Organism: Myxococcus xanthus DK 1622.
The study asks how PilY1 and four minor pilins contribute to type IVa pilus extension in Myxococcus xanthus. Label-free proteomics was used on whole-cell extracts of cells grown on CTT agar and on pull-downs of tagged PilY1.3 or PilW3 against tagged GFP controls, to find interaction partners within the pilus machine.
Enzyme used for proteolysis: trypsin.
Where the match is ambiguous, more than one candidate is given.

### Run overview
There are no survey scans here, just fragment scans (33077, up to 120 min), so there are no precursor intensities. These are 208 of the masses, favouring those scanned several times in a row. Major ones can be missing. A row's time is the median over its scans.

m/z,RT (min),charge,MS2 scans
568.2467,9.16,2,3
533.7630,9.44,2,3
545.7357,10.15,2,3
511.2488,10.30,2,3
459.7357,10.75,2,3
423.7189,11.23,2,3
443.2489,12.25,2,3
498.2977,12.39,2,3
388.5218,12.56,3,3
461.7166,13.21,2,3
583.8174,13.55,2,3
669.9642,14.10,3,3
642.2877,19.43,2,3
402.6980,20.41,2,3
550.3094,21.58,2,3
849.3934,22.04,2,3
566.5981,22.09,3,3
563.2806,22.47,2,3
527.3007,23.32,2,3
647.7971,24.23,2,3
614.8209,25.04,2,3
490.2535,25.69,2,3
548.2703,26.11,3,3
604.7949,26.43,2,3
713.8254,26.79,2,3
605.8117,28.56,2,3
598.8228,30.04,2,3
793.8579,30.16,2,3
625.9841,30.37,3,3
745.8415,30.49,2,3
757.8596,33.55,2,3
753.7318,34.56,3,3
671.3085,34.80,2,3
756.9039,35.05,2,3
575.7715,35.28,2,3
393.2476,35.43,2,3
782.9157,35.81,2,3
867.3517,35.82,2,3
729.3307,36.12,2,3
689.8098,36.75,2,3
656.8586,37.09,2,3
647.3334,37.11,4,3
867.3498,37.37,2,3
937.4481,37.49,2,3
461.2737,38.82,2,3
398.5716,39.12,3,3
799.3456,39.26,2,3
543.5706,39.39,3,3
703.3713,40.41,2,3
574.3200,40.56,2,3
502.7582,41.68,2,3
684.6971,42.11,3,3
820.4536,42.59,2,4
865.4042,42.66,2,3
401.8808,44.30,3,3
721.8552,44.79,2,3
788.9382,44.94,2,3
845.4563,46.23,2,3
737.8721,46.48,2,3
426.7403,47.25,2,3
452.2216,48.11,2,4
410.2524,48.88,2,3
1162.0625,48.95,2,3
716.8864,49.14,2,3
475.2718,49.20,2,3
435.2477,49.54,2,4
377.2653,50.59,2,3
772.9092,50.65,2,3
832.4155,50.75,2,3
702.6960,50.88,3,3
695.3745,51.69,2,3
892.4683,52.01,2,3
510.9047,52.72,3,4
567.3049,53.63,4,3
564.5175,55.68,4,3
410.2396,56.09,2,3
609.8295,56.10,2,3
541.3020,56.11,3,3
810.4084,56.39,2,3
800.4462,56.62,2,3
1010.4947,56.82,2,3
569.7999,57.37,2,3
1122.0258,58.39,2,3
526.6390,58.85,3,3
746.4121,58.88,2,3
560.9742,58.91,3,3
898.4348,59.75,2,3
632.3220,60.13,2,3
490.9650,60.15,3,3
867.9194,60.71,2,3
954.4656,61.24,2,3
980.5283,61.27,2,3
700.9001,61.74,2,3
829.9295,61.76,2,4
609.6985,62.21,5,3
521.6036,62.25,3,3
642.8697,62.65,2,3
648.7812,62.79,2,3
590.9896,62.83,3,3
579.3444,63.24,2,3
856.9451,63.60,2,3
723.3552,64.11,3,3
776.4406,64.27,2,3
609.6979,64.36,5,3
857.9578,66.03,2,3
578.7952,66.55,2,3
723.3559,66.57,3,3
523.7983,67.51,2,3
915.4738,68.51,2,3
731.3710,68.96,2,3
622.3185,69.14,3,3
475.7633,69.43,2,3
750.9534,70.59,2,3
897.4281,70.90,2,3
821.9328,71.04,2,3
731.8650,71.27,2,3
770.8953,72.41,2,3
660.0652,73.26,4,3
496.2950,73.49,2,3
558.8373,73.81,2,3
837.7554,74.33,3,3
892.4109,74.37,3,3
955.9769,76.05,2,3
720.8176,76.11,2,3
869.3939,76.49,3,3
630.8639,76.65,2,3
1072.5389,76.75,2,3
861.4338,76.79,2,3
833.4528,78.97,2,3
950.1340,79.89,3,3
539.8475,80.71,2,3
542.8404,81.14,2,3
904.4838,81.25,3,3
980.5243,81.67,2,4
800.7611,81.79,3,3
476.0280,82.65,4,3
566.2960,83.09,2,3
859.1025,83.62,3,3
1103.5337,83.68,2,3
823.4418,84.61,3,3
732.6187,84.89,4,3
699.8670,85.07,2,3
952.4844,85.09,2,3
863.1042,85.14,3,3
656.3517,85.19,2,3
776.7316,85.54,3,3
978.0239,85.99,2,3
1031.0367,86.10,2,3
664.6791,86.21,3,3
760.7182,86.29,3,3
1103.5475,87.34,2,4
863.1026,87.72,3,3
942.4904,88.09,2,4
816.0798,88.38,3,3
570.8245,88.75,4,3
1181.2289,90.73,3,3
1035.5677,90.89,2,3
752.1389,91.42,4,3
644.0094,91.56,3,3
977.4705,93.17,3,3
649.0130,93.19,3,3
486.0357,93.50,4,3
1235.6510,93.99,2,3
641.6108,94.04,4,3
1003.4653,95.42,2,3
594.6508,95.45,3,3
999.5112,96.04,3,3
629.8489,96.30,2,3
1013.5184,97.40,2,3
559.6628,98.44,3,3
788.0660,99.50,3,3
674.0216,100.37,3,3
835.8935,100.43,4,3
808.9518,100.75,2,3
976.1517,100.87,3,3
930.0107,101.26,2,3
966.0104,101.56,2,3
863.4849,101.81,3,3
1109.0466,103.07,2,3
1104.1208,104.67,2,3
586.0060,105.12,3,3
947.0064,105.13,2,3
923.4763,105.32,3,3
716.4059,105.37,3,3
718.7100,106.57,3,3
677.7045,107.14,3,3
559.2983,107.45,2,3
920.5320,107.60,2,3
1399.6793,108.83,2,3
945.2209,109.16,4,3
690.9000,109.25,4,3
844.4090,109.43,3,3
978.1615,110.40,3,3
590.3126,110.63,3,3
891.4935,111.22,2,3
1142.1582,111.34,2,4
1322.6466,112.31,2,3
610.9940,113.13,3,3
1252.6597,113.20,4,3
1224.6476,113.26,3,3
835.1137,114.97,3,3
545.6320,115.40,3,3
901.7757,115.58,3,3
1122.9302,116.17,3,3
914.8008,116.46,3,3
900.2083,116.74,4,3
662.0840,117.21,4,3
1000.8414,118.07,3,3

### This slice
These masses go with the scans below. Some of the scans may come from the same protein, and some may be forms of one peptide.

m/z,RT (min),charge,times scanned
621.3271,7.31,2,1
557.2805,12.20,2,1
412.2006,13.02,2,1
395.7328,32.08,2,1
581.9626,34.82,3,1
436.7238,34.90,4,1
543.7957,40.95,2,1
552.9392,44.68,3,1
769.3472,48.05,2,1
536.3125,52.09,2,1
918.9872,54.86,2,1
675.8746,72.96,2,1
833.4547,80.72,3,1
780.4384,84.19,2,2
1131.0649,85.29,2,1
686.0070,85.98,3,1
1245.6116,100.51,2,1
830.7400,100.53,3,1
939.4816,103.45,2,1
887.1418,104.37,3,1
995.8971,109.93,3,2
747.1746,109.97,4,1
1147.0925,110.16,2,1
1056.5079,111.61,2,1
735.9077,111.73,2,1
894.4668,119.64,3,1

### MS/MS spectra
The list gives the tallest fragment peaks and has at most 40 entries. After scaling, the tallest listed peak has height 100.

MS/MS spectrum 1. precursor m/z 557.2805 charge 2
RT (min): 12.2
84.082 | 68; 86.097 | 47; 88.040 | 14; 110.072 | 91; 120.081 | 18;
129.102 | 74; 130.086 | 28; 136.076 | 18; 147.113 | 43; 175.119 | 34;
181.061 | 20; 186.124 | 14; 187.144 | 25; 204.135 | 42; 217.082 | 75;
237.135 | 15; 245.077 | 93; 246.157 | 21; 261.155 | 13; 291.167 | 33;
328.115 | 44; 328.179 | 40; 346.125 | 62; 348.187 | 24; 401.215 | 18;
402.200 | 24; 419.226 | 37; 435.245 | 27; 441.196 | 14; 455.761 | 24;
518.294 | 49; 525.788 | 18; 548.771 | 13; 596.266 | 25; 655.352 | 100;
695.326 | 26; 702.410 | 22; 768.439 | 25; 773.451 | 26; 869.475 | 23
Candidate: DETIHVQSGK [almost certain, 99%]
Annotated peaks:
655.352 y6
245.077 b2
110.072 immonium H
217.082 a2
129.102 y1-H2O
84.082 immonium K-NH3
346.125 b3
518.294 y5
86.097 immonium L/I
328.115 b3-H2O
147.113 y1
204.135 y2
328.179 y6++
419.226 y4
291.167 y3
130.086 y1-NH3
435.245 y8++
768.439 y7
596.266 b5
402.200 y4-NH3
869.475 y8
401.215 y4-H2O
237.135 internal HV
441.196 b4-H2O
88.040 a1
186.124 y2-H2O
548.771 parent-NH3++
Likely interfering peptide: M[Oxidation]GHAGAIISGGK [z=2] - y3 261.155, y4 348.187, y8 702.410, y9 773.451

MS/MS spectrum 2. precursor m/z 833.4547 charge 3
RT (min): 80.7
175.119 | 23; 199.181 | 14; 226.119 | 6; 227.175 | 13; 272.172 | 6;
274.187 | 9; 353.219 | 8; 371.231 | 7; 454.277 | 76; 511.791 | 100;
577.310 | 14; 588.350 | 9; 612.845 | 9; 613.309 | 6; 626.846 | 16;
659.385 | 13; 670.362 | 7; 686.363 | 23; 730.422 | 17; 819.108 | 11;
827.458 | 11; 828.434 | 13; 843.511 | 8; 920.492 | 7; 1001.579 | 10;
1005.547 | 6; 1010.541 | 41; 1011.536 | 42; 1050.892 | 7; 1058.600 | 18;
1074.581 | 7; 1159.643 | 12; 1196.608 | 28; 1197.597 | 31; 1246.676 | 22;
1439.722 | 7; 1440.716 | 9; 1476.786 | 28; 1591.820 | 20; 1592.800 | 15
Candidate: GRRPILVDDMVSTGGTLAAAAGTLR [almost certain, 99%]
Annotated peaks:
511.791 b9++
454.277 b8++
1476.786 y16
175.119 y1
1246.676 y14
1591.820 y17
1058.600 y12
730.422 y8
626.846 b11++
577.310 b10++
199.181 internal IL-CO
227.175 internal IL
828.434 b16++
659.385 y7
1159.643 y13
827.458 parent-H2O+++
1001.579 y11
588.350 y6
843.511 y9
670.362 b12++
920.492 b18++
1005.547 b9-NH3

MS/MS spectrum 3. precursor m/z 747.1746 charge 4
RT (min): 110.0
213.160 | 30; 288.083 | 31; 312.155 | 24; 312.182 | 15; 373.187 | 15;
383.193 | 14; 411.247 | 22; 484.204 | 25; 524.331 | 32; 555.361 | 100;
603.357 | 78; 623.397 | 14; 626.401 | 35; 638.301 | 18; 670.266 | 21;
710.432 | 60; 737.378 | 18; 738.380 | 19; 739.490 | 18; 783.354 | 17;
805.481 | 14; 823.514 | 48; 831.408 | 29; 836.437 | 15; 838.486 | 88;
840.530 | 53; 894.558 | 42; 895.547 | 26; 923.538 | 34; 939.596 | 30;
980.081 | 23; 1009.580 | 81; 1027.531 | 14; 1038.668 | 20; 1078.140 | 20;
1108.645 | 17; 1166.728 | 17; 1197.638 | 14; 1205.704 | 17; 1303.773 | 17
Candidate: LVSTDSVEPVLGLPFQHQVVTLAPLVAR [almost certain, 99%]
Annotated peaks:
555.361 y5
838.486 y15++
840.530 y8
626.401 y6
923.538 y17++
213.160 b2
939.596 y9
831.408 b8
980.081 y18++
1038.668 y10
1078.140 y20++
737.378 internal PFQHQV
739.490 y7
638.301 internal PFQHQ
1303.773 y12
1166.728 y11
373.187 internal PFQ
1027.531 b10
1197.638 b12

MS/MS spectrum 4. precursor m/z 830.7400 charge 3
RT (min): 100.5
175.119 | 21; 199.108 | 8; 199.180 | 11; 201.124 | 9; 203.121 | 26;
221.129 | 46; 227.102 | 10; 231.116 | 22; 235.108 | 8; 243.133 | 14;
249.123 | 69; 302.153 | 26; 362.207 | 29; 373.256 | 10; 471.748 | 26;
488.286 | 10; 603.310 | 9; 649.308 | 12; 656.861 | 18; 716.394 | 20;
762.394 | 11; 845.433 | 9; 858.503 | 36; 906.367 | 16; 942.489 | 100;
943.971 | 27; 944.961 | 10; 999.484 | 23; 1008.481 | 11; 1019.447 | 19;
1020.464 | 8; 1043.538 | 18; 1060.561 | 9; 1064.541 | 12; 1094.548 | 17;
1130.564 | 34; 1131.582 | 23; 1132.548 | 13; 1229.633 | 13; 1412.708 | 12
Candidate: MVALTDC[Carbamidomethyl]DILEVSTPELDDVVR [almost certain, 99%]
Annotated peaks:
942.489 y8
1130.564 y10
203.121 a2
302.153 b3
471.748 y8++
231.116 b2
175.119 y1
716.394 y6
1019.447 b9
1043.538 y9
906.367 b8
243.133 internal LE
1229.633 y11
227.102 internal PE
488.286 y4
373.256 y3
845.433 y7
603.310 y5
199.108 internal TP

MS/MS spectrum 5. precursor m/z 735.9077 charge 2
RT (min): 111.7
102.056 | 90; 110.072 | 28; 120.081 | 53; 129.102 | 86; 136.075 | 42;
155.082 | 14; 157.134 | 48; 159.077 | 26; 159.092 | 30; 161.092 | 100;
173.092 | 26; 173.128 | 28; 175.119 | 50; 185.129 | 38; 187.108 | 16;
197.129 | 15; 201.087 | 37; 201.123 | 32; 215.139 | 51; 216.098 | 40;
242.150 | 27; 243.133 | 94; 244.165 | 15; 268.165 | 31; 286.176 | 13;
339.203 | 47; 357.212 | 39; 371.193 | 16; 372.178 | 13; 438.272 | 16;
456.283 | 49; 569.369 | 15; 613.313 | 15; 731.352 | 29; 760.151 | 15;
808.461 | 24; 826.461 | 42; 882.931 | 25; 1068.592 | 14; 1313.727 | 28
Candidate: ALTAVLQELELEAA [almost certain, 99%]
Annotated peaks:
161.092 y2
102.056 immonium E
456.283 b5
157.134 a2
339.203 b4-H2O
826.461 b8
357.212 b4
185.129 b2
268.165 b3-H2O
808.461 b8-H2O
371.193 internal LQE
438.272 b5-H2O
569.369 b6
1068.592 b10
286.176 b3
372.178 internal ELE

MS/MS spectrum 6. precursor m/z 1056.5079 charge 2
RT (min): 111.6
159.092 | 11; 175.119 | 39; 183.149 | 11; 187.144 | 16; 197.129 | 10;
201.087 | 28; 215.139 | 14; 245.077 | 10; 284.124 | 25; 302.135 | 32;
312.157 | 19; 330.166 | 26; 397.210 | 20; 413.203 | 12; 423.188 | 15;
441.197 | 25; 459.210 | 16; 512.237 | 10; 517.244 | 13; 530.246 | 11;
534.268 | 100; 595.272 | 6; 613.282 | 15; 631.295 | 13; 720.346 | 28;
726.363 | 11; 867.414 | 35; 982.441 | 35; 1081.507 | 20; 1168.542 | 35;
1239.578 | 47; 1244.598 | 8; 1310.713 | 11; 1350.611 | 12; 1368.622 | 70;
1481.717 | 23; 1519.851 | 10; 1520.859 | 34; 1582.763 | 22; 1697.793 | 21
Candidate: AETLDTIEASVDFWPFDR [highly likely, 90%]
Annotated peaks:
534.268 y4
1368.622 y11
1239.578 y10
175.119 y1
867.414 y6
982.441 y7
1168.542 y9
302.135 b3
720.346 y5
201.087 b2
330.166 internal TLD
284.124 b3-H2O
1481.717 y12
1582.763 y13
1697.793 y14
1081.507 y8
397.210 b4-H2O
312.157 internal TLD-H2O
187.144 internal TL-CO
459.210 internal ETLD
613.282 b6-H2O
215.139 internal TL
631.295 b6
517.244 y4-NH3
1350.611 y11-H2O
530.246 b5
159.092 immonium W
726.363 b7-H2O
512.237 b5-H2O
197.129 internal TL-H2O

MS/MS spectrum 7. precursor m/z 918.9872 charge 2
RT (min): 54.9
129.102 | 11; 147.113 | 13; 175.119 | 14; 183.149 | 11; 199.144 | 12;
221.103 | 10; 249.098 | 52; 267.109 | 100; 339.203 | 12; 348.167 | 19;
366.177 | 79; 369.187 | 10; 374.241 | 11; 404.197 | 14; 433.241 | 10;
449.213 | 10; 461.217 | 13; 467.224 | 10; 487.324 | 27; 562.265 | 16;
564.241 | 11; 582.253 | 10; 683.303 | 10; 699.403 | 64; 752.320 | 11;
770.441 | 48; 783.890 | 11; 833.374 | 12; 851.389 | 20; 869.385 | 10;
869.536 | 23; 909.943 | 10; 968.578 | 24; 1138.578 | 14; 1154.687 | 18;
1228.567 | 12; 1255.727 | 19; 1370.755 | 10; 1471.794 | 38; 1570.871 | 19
Candidate: EHVTDTSVVVAPDLGAVK [almost certain, 99%]
Annotated peaks:
267.109 b2
366.177 b3
699.403 y7
249.098 b2-H2O
770.441 y8
1471.794 y15
487.324 y5
968.578 y10
851.389 b8-H2O
1255.727 y13
348.167 b3-H2O
1570.871 y16
1154.687 y12
1138.578 b11
147.113 y1
199.144 internal VV
374.241 y4
752.320 b7-H2O
564.241 b5-H2O
129.102 y1-H2O
449.213 b4-H2O
683.303 b6
1370.755 y14
467.224 b4
582.253 b5

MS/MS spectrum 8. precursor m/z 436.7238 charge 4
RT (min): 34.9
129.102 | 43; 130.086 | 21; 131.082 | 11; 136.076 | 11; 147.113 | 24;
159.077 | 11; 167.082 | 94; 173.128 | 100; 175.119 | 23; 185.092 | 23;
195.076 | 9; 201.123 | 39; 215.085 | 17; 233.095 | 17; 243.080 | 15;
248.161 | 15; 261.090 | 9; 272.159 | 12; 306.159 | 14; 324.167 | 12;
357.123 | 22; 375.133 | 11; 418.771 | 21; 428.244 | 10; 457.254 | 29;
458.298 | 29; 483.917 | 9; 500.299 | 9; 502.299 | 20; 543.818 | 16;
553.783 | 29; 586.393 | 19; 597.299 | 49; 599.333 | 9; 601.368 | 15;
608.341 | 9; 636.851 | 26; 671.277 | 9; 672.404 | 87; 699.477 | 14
Candidate: EMNPGESYHIKPLTK [almost certain, 99%]
Annotated peaks:
129.102 y1-H2O
457.254 y12+++
458.298 y4
636.851 y11++
147.113 y1
357.123 b3-H2O
418.771 y7++
130.086 y1-NH3
586.393 y5
233.095 a2
543.818 y9++
248.161 y2
243.080 b2-H2O
699.477 y6
136.076 immonium Y
375.133 b3
599.333 y10-H2O++
261.090 b2
608.341 y10++
500.299 y8++
671.277 internal PGESYH

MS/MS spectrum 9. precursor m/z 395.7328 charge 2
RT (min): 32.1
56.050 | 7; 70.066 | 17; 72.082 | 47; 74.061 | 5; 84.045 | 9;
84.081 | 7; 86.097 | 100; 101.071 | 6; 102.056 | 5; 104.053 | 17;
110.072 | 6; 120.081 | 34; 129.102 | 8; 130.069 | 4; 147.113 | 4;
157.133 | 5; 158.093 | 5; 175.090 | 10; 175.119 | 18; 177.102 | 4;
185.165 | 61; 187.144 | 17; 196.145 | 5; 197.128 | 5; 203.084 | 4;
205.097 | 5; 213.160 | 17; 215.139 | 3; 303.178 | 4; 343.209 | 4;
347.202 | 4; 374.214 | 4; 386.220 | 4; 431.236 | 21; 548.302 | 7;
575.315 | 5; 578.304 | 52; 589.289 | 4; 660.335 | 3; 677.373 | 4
Candidate: LVFGAGAR [almost certain, 99%]
Annotated peaks:
86.097 immonium L/I
185.165 a2
578.304 y6
72.082 immonium V
120.081 immonium F
431.236 y5
175.119 y1
213.160 b2
158.093 y1-NH3
205.097 internal FG
374.214 y4
177.102 internal FG-CO
677.373 y7
303.178 y3

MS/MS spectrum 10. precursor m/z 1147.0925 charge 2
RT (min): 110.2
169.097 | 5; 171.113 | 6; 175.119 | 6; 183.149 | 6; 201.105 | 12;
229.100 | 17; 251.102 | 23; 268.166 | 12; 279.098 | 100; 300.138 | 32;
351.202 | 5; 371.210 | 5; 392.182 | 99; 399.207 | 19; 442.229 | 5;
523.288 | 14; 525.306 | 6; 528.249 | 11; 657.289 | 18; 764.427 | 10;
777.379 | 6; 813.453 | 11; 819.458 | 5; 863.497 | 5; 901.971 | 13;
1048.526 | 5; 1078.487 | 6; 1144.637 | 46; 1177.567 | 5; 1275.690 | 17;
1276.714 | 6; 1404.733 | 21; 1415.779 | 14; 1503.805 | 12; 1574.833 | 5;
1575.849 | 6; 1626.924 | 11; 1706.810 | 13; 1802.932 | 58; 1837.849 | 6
Candidate: DYLVPMAVEEPSVVAAVSFAAK [almost certain, 99%]
Annotated peaks:
279.098 b2
392.182 b3
1802.932 y18
300.138 internal PMA
251.102 a2
1404.733 y14
399.207 internal VPMA
657.289 internal PMAVEE
229.100 internal PM
1275.690 y13
523.288 y5
901.971 y18++
201.105 internal PM-CO
1503.805 y15
528.249 internal PMAVE
764.427 y8
1575.849 y16 isotope
171.113 internal AV
525.306 y11++
1574.833 y16
863.497 y9

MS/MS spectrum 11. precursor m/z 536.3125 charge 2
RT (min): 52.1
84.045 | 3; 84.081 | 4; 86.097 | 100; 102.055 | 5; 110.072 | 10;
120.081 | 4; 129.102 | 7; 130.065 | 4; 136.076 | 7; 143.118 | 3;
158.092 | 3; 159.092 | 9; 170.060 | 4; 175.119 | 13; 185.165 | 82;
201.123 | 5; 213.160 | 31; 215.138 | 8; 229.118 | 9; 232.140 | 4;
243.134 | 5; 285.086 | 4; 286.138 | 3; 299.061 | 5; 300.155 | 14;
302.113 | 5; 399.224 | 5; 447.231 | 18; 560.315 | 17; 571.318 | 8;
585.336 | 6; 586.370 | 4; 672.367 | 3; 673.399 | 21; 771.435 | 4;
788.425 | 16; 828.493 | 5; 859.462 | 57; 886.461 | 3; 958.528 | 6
Candidate: LVADLLSQGR [almost certain, 99%]
Annotated peaks:
86.097 immonium L/I
185.165 a2
859.462 y8
213.160 b2
673.399 y6
447.231 y4
560.315 y5
788.425 y7
300.155 internal ADL
175.119 y1
229.118 internal DL
958.528 y9
201.123 internal LS
399.224 b4
232.140 y2
286.138 internal VAD
158.092 y1-NH3
84.045 immonium Q-NH3
Likely interfering peptide: WDVTPEIGR [z=2] - b2 302.113, y5 571.318, y6 672.367, y7 771.435, y8 886.461

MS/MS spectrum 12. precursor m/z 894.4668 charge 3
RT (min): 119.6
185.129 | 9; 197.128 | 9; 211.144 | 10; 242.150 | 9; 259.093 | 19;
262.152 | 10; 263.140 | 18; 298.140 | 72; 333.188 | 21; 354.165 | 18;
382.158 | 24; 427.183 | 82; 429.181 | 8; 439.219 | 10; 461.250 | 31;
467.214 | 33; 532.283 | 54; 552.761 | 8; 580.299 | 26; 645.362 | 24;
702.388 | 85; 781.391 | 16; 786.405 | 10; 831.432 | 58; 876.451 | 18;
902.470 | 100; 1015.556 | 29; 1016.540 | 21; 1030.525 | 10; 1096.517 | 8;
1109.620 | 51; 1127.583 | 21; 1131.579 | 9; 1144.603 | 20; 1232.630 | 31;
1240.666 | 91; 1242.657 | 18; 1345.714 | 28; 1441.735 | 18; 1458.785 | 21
Candidate: IPIPLLADFEMPAEEIAEGIAQASR [almost certain, 99%]
Annotated peaks:
902.470 y9
1240.666 b11
702.388 y7
427.183 internal PAEE
298.140 internal PAE
831.432 y8
532.283 y5
1109.620 b10
461.250 y4
1015.556 y10
645.362 y6
333.188 y3
1127.583 y11-NH3
1144.603 y11
259.093 internal EE
1441.735 y14
262.152 y2
211.144 b2
185.129 internal LA
242.150 internal GIA
429.181 internal EMPA

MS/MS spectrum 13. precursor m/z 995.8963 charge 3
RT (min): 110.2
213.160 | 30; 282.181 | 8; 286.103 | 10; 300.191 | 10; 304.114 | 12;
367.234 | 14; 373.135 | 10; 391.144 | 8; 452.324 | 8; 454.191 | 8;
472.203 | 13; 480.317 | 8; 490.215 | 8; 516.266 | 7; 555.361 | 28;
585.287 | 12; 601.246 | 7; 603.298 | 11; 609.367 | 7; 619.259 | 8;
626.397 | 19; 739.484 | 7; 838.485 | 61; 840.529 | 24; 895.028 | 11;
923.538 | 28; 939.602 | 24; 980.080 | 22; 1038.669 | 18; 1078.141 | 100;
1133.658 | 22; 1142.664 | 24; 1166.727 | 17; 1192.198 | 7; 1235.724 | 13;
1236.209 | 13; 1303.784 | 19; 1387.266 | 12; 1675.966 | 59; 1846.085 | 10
Same neutral mass as scan 3, at another charge and at about the same time. Recurring here: scan 3's y9, y10, y11, y12, y15++, y17++, y18++ and y20++.
Candidate: LVSTDSVEPVLGLPFQHQVVTLAPLVAR [almost certain, 99%]
Annotated peaks:
1078.141 y20++
838.485 y15++
1675.966 y15
213.160 b2
923.538 y17++
555.361 y5
939.602 y9
1142.664 y21++
840.529 y8
980.080 y18++
1133.658 y21-H2O++
1303.784 y12
626.397 y6
1038.669 y10
1166.727 y11
367.234 internal PVLG
1235.724 y23++
1387.266 y26++
585.287 b6-H2O
304.114 internal STD
895.028 y16++
603.298 b6
286.103 internal STD-H2O
300.191 b3
1846.085 y17
282.181 b3-H2O
480.317 internal PVLGL
391.144 internal STDS
516.266 b5
1192.198 y22++
609.367 y6-NH3
739.484 y7

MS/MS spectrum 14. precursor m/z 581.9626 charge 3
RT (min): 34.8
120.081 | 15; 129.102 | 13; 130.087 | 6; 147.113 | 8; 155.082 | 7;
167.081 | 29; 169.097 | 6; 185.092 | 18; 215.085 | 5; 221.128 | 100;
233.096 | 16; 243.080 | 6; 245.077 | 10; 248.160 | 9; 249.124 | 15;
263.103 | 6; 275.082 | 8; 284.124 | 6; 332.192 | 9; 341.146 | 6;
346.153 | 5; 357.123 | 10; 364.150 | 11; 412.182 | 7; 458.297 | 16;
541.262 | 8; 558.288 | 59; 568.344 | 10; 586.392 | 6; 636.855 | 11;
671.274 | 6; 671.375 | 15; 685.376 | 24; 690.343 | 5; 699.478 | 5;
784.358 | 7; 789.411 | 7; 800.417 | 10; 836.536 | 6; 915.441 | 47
The same neutral mass as scan 8, at another charge and at about the same time. The peaks in common include scan 8's y1, y2, y4, y5, y6 and y11++.
Candidate: EMNPGESYHIKPLTK [almost certain, 99%]
Annotated peaks:
685.376 y12++
233.096 a2
458.297 y4
129.102 y1-H2O
636.855 y11++
357.123 b3-H2O
248.160 y2
147.113 y1
243.080 b2-H2O
586.392 y5
836.536 y7
130.087 y1-NH3
284.124 internal PGE
671.274 internal PGESYH
699.478 y6
Likely interfering peptide: TFDELPENAK [z=2] - b2 249.124, y3 332.192, b3 364.150, y5 558.288, y6 671.375, y7 800.417, y8 915.441

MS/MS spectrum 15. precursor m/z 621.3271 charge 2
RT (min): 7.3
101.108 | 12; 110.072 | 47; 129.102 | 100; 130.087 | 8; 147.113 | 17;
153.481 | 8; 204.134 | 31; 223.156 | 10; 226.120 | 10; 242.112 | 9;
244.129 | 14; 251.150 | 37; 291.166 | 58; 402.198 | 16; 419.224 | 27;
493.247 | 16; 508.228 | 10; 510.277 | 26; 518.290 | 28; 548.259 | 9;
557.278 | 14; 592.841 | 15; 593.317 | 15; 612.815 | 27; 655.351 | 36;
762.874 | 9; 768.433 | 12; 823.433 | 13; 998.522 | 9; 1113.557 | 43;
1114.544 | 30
Against scan 1, this peptide measures about 128.09 Da heavier. The peaks in common include that scan's y1, y2, y3, y4, y5, y6 and y7.
Candidate: KDETIHVQSGK [almost certain, 99%]
Annotated peaks:
129.102 y1-H2O
291.166 y3
110.072 immonium H
1113.557 y10
251.150 internal IH
655.351 y6
204.134 y2
518.290 y5
612.815 parent-NH3++
419.224 y4
147.113 y1
402.198 y4-NH3
244.129 b2
557.278 y10++
823.433 b7
101.108 a1
768.433 y7
223.156 internal IH-CO
226.120 b2-H2O
998.522 y9
130.087 y1-NH3

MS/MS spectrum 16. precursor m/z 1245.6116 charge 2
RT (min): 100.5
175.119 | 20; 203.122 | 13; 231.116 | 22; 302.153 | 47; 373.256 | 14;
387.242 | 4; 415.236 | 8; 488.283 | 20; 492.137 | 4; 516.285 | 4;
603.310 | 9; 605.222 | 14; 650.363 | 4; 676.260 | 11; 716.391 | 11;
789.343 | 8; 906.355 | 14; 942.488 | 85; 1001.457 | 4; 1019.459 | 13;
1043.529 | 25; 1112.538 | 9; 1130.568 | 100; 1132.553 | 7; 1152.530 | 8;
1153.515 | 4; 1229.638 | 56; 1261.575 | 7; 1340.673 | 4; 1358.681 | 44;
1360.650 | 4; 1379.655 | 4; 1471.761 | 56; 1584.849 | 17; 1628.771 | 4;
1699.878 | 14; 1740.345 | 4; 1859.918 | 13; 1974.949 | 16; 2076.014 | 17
The same neutral mass as scan 4, in a different charge state and at about the same time. The peaks in common include that scan's y3, y4, y5, y6, y8, y9, y10 and y11.
Candidate: MVALTDC[Carbamidomethyl]DILEVSTPELDDVVR [almost certain, 99%]
Annotated peaks:
1130.568 y10
942.488 y8
1229.638 y11
1471.761 y13
302.153 b3
1358.681 y12
1043.529 y9
231.116 b2
175.119 y1
488.283 y4
1584.849 y14
1974.949 y17
373.256 y3
1699.878 y15
1019.459 b9
203.122 a2
1859.918 y16
716.391 y6
603.310 y5
415.236 b4
1261.575 b11
516.285 b5
492.137 internal TDC[Carbamidomethyl]D
1340.673 y12-H2O
387.242 a4
1360.650 b12

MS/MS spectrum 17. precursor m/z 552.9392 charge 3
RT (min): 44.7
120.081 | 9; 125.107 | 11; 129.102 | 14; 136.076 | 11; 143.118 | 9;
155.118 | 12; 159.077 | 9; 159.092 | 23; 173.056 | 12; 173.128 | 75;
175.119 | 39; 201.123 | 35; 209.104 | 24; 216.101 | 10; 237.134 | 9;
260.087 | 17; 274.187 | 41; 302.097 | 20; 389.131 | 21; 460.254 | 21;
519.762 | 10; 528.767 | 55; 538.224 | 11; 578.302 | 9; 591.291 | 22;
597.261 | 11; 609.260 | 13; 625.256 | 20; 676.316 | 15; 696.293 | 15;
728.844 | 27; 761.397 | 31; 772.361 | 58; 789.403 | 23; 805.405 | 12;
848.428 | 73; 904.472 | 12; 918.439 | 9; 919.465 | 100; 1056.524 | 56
Candidate: LSGDEVHASGLMGEVR [almost certain, 99%]
Annotated peaks:
919.465 y9
173.128 a2
848.428 y8
772.361 y15++
1056.524 y10
528.767 y10++
274.187 y2
175.119 y1
201.123 b2
761.397 y7
728.844 y14++
209.104 internal HA
591.291 y5
460.254 y4
389.131 internal SGDE
302.097 internal GDE
260.087 internal SGD
173.056 internal GD
519.762 y10-H2O++
159.077 internal AS
237.134 internal VH
578.302 y11++

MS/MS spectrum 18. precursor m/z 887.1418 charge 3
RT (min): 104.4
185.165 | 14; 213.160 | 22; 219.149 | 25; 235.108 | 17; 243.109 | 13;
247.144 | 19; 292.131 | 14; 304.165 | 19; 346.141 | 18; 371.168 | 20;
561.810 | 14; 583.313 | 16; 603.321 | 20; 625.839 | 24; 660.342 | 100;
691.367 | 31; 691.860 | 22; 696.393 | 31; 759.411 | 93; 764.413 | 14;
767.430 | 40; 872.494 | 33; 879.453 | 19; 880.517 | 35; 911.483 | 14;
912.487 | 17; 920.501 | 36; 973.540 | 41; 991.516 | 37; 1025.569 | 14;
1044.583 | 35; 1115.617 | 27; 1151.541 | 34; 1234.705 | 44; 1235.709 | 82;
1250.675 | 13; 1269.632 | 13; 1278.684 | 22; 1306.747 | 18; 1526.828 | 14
Candidate: APTLAELAINQQMYAATLVGNSNLR [highly likely, 90%]
Annotated peaks:
660.342 y6
759.411 y7
973.540 y9
767.430 b8
880.517 b9
1044.583 y10
872.494 y8
696.393 b7
1115.617 y11
1278.684 y12
213.160 internal LV
603.321 y5
371.168 internal NQQ
235.108 internal YA
583.313 b6
185.165 internal LV-CO
1250.675 b12
243.109 internal NQ

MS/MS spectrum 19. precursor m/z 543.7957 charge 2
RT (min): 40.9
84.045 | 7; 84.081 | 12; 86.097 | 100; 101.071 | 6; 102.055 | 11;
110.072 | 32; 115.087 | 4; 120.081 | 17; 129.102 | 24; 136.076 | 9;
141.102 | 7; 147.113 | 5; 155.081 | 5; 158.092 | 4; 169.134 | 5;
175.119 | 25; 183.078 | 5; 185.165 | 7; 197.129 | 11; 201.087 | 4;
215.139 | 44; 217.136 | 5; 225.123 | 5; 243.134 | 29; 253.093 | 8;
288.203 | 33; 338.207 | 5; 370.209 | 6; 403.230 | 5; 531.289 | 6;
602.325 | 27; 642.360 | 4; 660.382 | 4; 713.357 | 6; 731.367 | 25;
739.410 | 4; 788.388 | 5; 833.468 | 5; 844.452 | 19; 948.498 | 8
Candidate: ELLEAQDIR [almost certain, 99%]
Annotated peaks:
86.097 immonium L/I
215.139 a2
288.203 y2
243.134 b2
602.325 y5
731.367 y6
175.119 y1
844.452 y7
102.055 a1
84.045 immonium E-H2O
531.289 y4
101.071 immonium Q
713.357 y6-H2O
183.078 internal EA-H2O
225.123 b2-H2O
403.230 y3
338.207 b3-H2O
201.087 internal EA
158.092 y1-NH3

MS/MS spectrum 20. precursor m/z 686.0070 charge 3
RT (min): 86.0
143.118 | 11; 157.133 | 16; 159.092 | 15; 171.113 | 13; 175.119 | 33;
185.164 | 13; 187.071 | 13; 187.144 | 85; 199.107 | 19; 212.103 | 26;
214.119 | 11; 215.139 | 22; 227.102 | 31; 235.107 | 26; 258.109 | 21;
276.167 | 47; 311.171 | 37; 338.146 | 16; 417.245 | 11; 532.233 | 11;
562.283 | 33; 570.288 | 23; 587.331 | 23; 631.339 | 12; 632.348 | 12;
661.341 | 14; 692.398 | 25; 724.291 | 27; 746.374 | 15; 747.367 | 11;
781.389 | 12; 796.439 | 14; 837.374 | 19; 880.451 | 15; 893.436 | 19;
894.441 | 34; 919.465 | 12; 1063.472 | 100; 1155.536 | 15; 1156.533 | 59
Candidate: ADAVNVPNVLPELSMDDTR [almost certain, 99%]
Annotated peaks:
1063.472 y9
276.167 y2
311.171 internal NVP
175.119 y1
724.291 y6
570.288 b6
258.109 b3
837.374 y7
880.451 b9
187.071 b2
781.389 b8

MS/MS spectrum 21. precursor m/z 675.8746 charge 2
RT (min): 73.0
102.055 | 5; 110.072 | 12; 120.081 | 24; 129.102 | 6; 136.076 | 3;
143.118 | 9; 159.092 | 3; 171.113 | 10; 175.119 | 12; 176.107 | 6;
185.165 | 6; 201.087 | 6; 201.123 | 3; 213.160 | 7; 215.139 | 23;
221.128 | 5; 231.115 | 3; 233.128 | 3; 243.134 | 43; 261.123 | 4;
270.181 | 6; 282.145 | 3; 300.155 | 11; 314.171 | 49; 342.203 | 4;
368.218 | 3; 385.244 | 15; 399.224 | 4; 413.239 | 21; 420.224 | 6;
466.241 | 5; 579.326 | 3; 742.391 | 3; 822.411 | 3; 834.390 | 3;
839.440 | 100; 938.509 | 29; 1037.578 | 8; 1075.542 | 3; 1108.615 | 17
Candidate: LEAVVPYLGYAR [almost certain, 99%]
Annotated peaks:
839.440 y7
314.171 b3
243.134 b2
938.509 y8
215.139 a2
413.239 b4
1108.615 y10
385.244 a4
175.119 y1
300.155 internal EAV
171.113 internal AV
143.118 internal AV-CO
1037.578 y9
420.224 y7++
270.181 internal AVV
201.087 internal EA
102.055 immonium E
466.241 y4
399.224 internal EAVV
261.123 internal PY
579.326 y5
742.391 y6
822.411 y7-NH3
136.076 immonium Y
233.128 internal PY-CO
282.145 internal EAV-H2O

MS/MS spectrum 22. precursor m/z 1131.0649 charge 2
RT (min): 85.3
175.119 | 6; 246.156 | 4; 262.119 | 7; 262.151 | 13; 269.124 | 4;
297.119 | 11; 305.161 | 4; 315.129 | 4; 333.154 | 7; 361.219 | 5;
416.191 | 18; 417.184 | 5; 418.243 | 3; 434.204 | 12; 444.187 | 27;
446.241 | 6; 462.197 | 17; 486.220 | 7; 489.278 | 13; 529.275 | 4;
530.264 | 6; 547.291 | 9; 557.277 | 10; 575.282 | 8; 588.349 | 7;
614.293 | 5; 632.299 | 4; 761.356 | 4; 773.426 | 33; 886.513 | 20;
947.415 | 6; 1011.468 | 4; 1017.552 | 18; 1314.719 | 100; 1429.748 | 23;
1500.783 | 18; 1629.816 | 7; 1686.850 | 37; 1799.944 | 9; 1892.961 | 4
Candidate: EAGGFIGEADPSLMIGQVQVSR [almost certain, 99%]
Annotated peaks:
1314.719 y12
1686.850 y16
773.426 y7
444.187 b5-H2O
1429.748 y13
886.513 y8
1017.552 y9
1500.783 y14
462.197 b5
489.278 y4
262.151 y2
434.204 a5
297.119 b4-H2O
557.277 b6-H2O
1799.944 y17
547.291 a6
575.282 b6
333.154 internal AGGF
588.349 y5
262.119 internal GGF
1629.816 y15
947.415 b10
175.119 y1
614.293 b7-H2O
361.219 y3
315.129 b4
632.299 b7

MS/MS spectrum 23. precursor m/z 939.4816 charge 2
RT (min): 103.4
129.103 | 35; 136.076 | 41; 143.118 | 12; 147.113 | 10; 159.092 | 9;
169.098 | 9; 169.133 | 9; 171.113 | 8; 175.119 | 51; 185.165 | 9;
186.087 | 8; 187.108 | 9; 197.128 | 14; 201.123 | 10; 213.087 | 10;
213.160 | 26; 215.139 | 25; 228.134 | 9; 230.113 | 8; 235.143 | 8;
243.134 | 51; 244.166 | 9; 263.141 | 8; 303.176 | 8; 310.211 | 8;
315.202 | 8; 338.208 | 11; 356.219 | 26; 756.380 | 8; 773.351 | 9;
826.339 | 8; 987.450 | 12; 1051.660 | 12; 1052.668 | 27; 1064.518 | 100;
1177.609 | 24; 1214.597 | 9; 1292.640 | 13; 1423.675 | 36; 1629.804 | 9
Candidate: ELLVMDLPESAMFVQR [almost certain, 99%]
Annotated peaks:
1064.518 y9
175.119 y1
243.134 b2
1423.675 y12
213.160 internal LV
356.219 b3
215.139 a2
1177.609 y10
1292.640 y11
338.208 b3-H2O
185.165 internal LV-CO
228.134 internal VQ
303.176 y2

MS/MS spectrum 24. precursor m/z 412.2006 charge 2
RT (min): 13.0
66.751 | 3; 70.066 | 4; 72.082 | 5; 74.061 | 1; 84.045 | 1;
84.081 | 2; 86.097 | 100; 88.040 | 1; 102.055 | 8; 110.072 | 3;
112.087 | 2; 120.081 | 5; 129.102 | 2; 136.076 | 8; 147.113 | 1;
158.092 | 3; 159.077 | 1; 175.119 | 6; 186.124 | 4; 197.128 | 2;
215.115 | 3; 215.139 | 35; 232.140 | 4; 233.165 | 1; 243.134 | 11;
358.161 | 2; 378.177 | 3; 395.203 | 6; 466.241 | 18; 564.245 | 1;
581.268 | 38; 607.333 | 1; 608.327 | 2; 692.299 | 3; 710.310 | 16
Candidate: LEDAYGR [almost certain, 99%]
Annotated peaks:
86.097 immonium L/I
581.268 y5
215.139 a2
466.241 y4
710.310 y6
243.134 b2
136.076 immonium Y
102.055 immonium E
175.119 y1
395.203 y3
232.140 y2
215.115 y2-NH3
378.177 y3-NH3
692.299 y6-H2O
158.092 y1-NH3
358.161 b3
112.087 immonium R-NH3
564.245 y5-NH3
88.040 immonium D
84.045 immonium E-H2O

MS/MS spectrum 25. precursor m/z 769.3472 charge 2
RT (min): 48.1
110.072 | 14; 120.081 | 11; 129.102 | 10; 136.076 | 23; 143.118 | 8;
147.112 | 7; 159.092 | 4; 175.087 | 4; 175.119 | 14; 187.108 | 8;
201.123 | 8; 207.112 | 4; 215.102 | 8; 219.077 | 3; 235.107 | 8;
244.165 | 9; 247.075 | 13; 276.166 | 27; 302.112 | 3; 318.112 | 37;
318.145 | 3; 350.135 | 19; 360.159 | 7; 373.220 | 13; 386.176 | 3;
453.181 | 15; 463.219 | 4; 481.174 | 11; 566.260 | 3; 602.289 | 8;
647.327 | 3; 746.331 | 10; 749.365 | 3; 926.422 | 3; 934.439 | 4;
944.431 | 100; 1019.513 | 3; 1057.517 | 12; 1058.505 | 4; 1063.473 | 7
Candidate: MDAYLPTPEEDTR [highly likely, 90%]
Annotated peaks:
944.431 y8
318.112 b3
276.166 y2
136.076 immonium Y
350.135 internal DAY
453.181 a4
175.119 y1
247.075 b2
1057.517 y9
481.174 b4
746.331 y6
235.107 internal AY
463.219 internal DAYL
207.112 internal AY-CO
219.077 a2
926.422 y8-H2O
Likely interfering peptide: DVLM[Oxidation]ENAFGGDPTR [z=2] - b2 215.102, y3 373.220, y6 602.289, y9 934.439, y10 1063.473

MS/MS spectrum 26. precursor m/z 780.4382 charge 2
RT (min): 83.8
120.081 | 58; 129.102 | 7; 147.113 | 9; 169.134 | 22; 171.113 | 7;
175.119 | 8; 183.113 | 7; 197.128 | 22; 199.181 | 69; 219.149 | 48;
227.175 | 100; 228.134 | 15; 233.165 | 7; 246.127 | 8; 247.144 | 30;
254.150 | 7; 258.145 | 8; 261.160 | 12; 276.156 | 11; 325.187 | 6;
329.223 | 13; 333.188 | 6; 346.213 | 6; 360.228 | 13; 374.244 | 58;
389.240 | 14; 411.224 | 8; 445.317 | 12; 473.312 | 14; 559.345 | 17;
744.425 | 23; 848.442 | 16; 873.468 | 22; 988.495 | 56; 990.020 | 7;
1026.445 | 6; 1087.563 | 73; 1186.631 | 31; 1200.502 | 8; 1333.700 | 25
Candidate: LLFVVDEGQGLIEK [almost certain, 99%]
Annotated peaks:
227.175 b2
1087.563 y10
199.181 a2
374.244 b3
120.081 immonium F
988.495 y9
219.149 internal FV-CO
1186.631 y11
247.144 internal FV
1333.700 y12
744.425 y7
873.468 b8
559.345 y5
389.240 y3
473.312 b4
360.228 internal LFV
445.317 a4
261.160 internal LF
276.156 y2
147.113 y1
258.145 y2-H2O
171.113 internal GL
129.102 y1-H2O
233.165 internal LF-CO
346.213 internal FVV

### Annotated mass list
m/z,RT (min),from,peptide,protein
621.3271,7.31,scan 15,KDETIHVQSGK,Cupin domain protein (Q1D6M6)
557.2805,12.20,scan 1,DETIHVQSGK,Cupin domain protein (Q1D6M6)
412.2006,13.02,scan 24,LEDAYGR,Cupin domain protein (Q1D6M6)
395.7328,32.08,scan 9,LVFGAGAR,TonB dependent receptor (Q1D3P6)
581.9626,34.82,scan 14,EMNPGESYHIKPLTK,Cupin domain protein (Q1D6M6)
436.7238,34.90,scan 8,EMNPGESYHIKPLTK,Cupin domain protein (Q1D6M6)
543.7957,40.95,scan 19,ELLEAQDIR,GAF domain protein (Q1D9T3)
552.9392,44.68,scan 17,LSGDEVHASGLMGEVR,ribose-phosphate diphosphokinase (Q1CWF4)
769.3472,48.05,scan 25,MDAYLPTPEEDTR,TIGR04552 family protein (Q1D2V7)
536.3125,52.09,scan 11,LVADLLSQGR,ribose-phosphate diphosphokinase (Q1CWF4)
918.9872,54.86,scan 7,EHVTDTSVVVAPDLGAVK,ribose-phosphate diphosphokinase (Q1CWF4)
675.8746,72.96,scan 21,LEAVVPYLGYAR,ribose-phosphate diphosphokinase (Q1CWF4)
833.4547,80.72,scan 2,GRRPILVDDMVSTGGTLAAAAGTLR,ribose-phosphate diphosphokinase (Q1CWF4)
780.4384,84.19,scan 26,LLFVVDEGQGLIEK,Cupin domain protein (Q1D6M6)
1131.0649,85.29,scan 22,EAGGFIGEADPSLMIGQVQVSR,3-hydroxy-3-methylglutaryl coenzyme A reductase (Q1D2E8)
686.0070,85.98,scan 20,ADAVNVPNVLPELSMDDTR,TonB dependent receptor (Q1D3P6)
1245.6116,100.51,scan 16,MVALTDC[Carbamidomethyl]DILEVSTPELDDVVR,Cupin domain protein (Q1D6M6)
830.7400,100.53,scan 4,MVALTDC[Carbamidomethyl]DILEVSTPELDDVVR,Cupin domain protein (Q1D6M6)
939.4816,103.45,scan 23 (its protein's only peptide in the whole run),ELLVMDLPESAMFVQR,DUF1444 domain-containing protein (Q1CWR2) (rests on one peptide)
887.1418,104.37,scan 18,APTLAELAINQQMYAATLVGNSNLR,TonB dependent receptor (Q1D3P6)
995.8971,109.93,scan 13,LVSTDSVEPVLGLPFQHQVVTLAPLVAR,ribose-phosphate diphosphokinase (Q1CWF4)
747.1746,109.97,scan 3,LVSTDSVEPVLGLPFQHQVVTLAPLVAR,ribose-phosphate diphosphokinase (Q1CWF4)
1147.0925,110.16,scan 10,DYLVPMAVEEPSVVAAVSFAAK,3-hydroxy-3-methylglutaryl coenzyme A reductase (Q1D2E8)
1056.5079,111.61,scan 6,AETLDTIEASVDFWPFDR,TonB dependent receptor (Q1D3P6)
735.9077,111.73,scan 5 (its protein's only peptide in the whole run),ALTAVLQELELEAA,"RNA polymerase sigma-70 factor, group 3 (Q1DFQ8) (rests on one peptide)"
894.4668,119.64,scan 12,IPIPLLADFEMPAEEIAEGIAQASR,3-hydroxy-3-methylglutaryl coenzyme A reductase (Q1D2E8)

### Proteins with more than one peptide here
- Scans 1, 4, 8, 14, 15, 16, 24 and 26: 6 peptides of Cupin domain protein (MXAN_3503, Q1D6M6). These scans cover residues 44-83 and 86-114 of its 120 residues.
- Scans 2, 3, 7, 11, 13, 17 and 21: 6 peptides of ribose-phosphate diphosphokinase (MXAN_7156, Q1CWF4). These scans cover residues 87-98, 113-122, 159-176, 197-237 and 270-297 of its 301 residues.
- Scans 6, 9, 18 and 20: 4 peptides of TonB dependent receptor (MXAN_4559, Q1D3P6). These scans cover residues 605-623, 641-648 and 693-735 of its 917 residues.
- Scans 10, 12 and 22: 3 peptides of 3-hydroxy-3-methylglutaryl coenzyme A reductase (MXAN_5020, Q1D2E8). These scans cover residues 76-97, 101-122 and 234-258 of its 442 residues.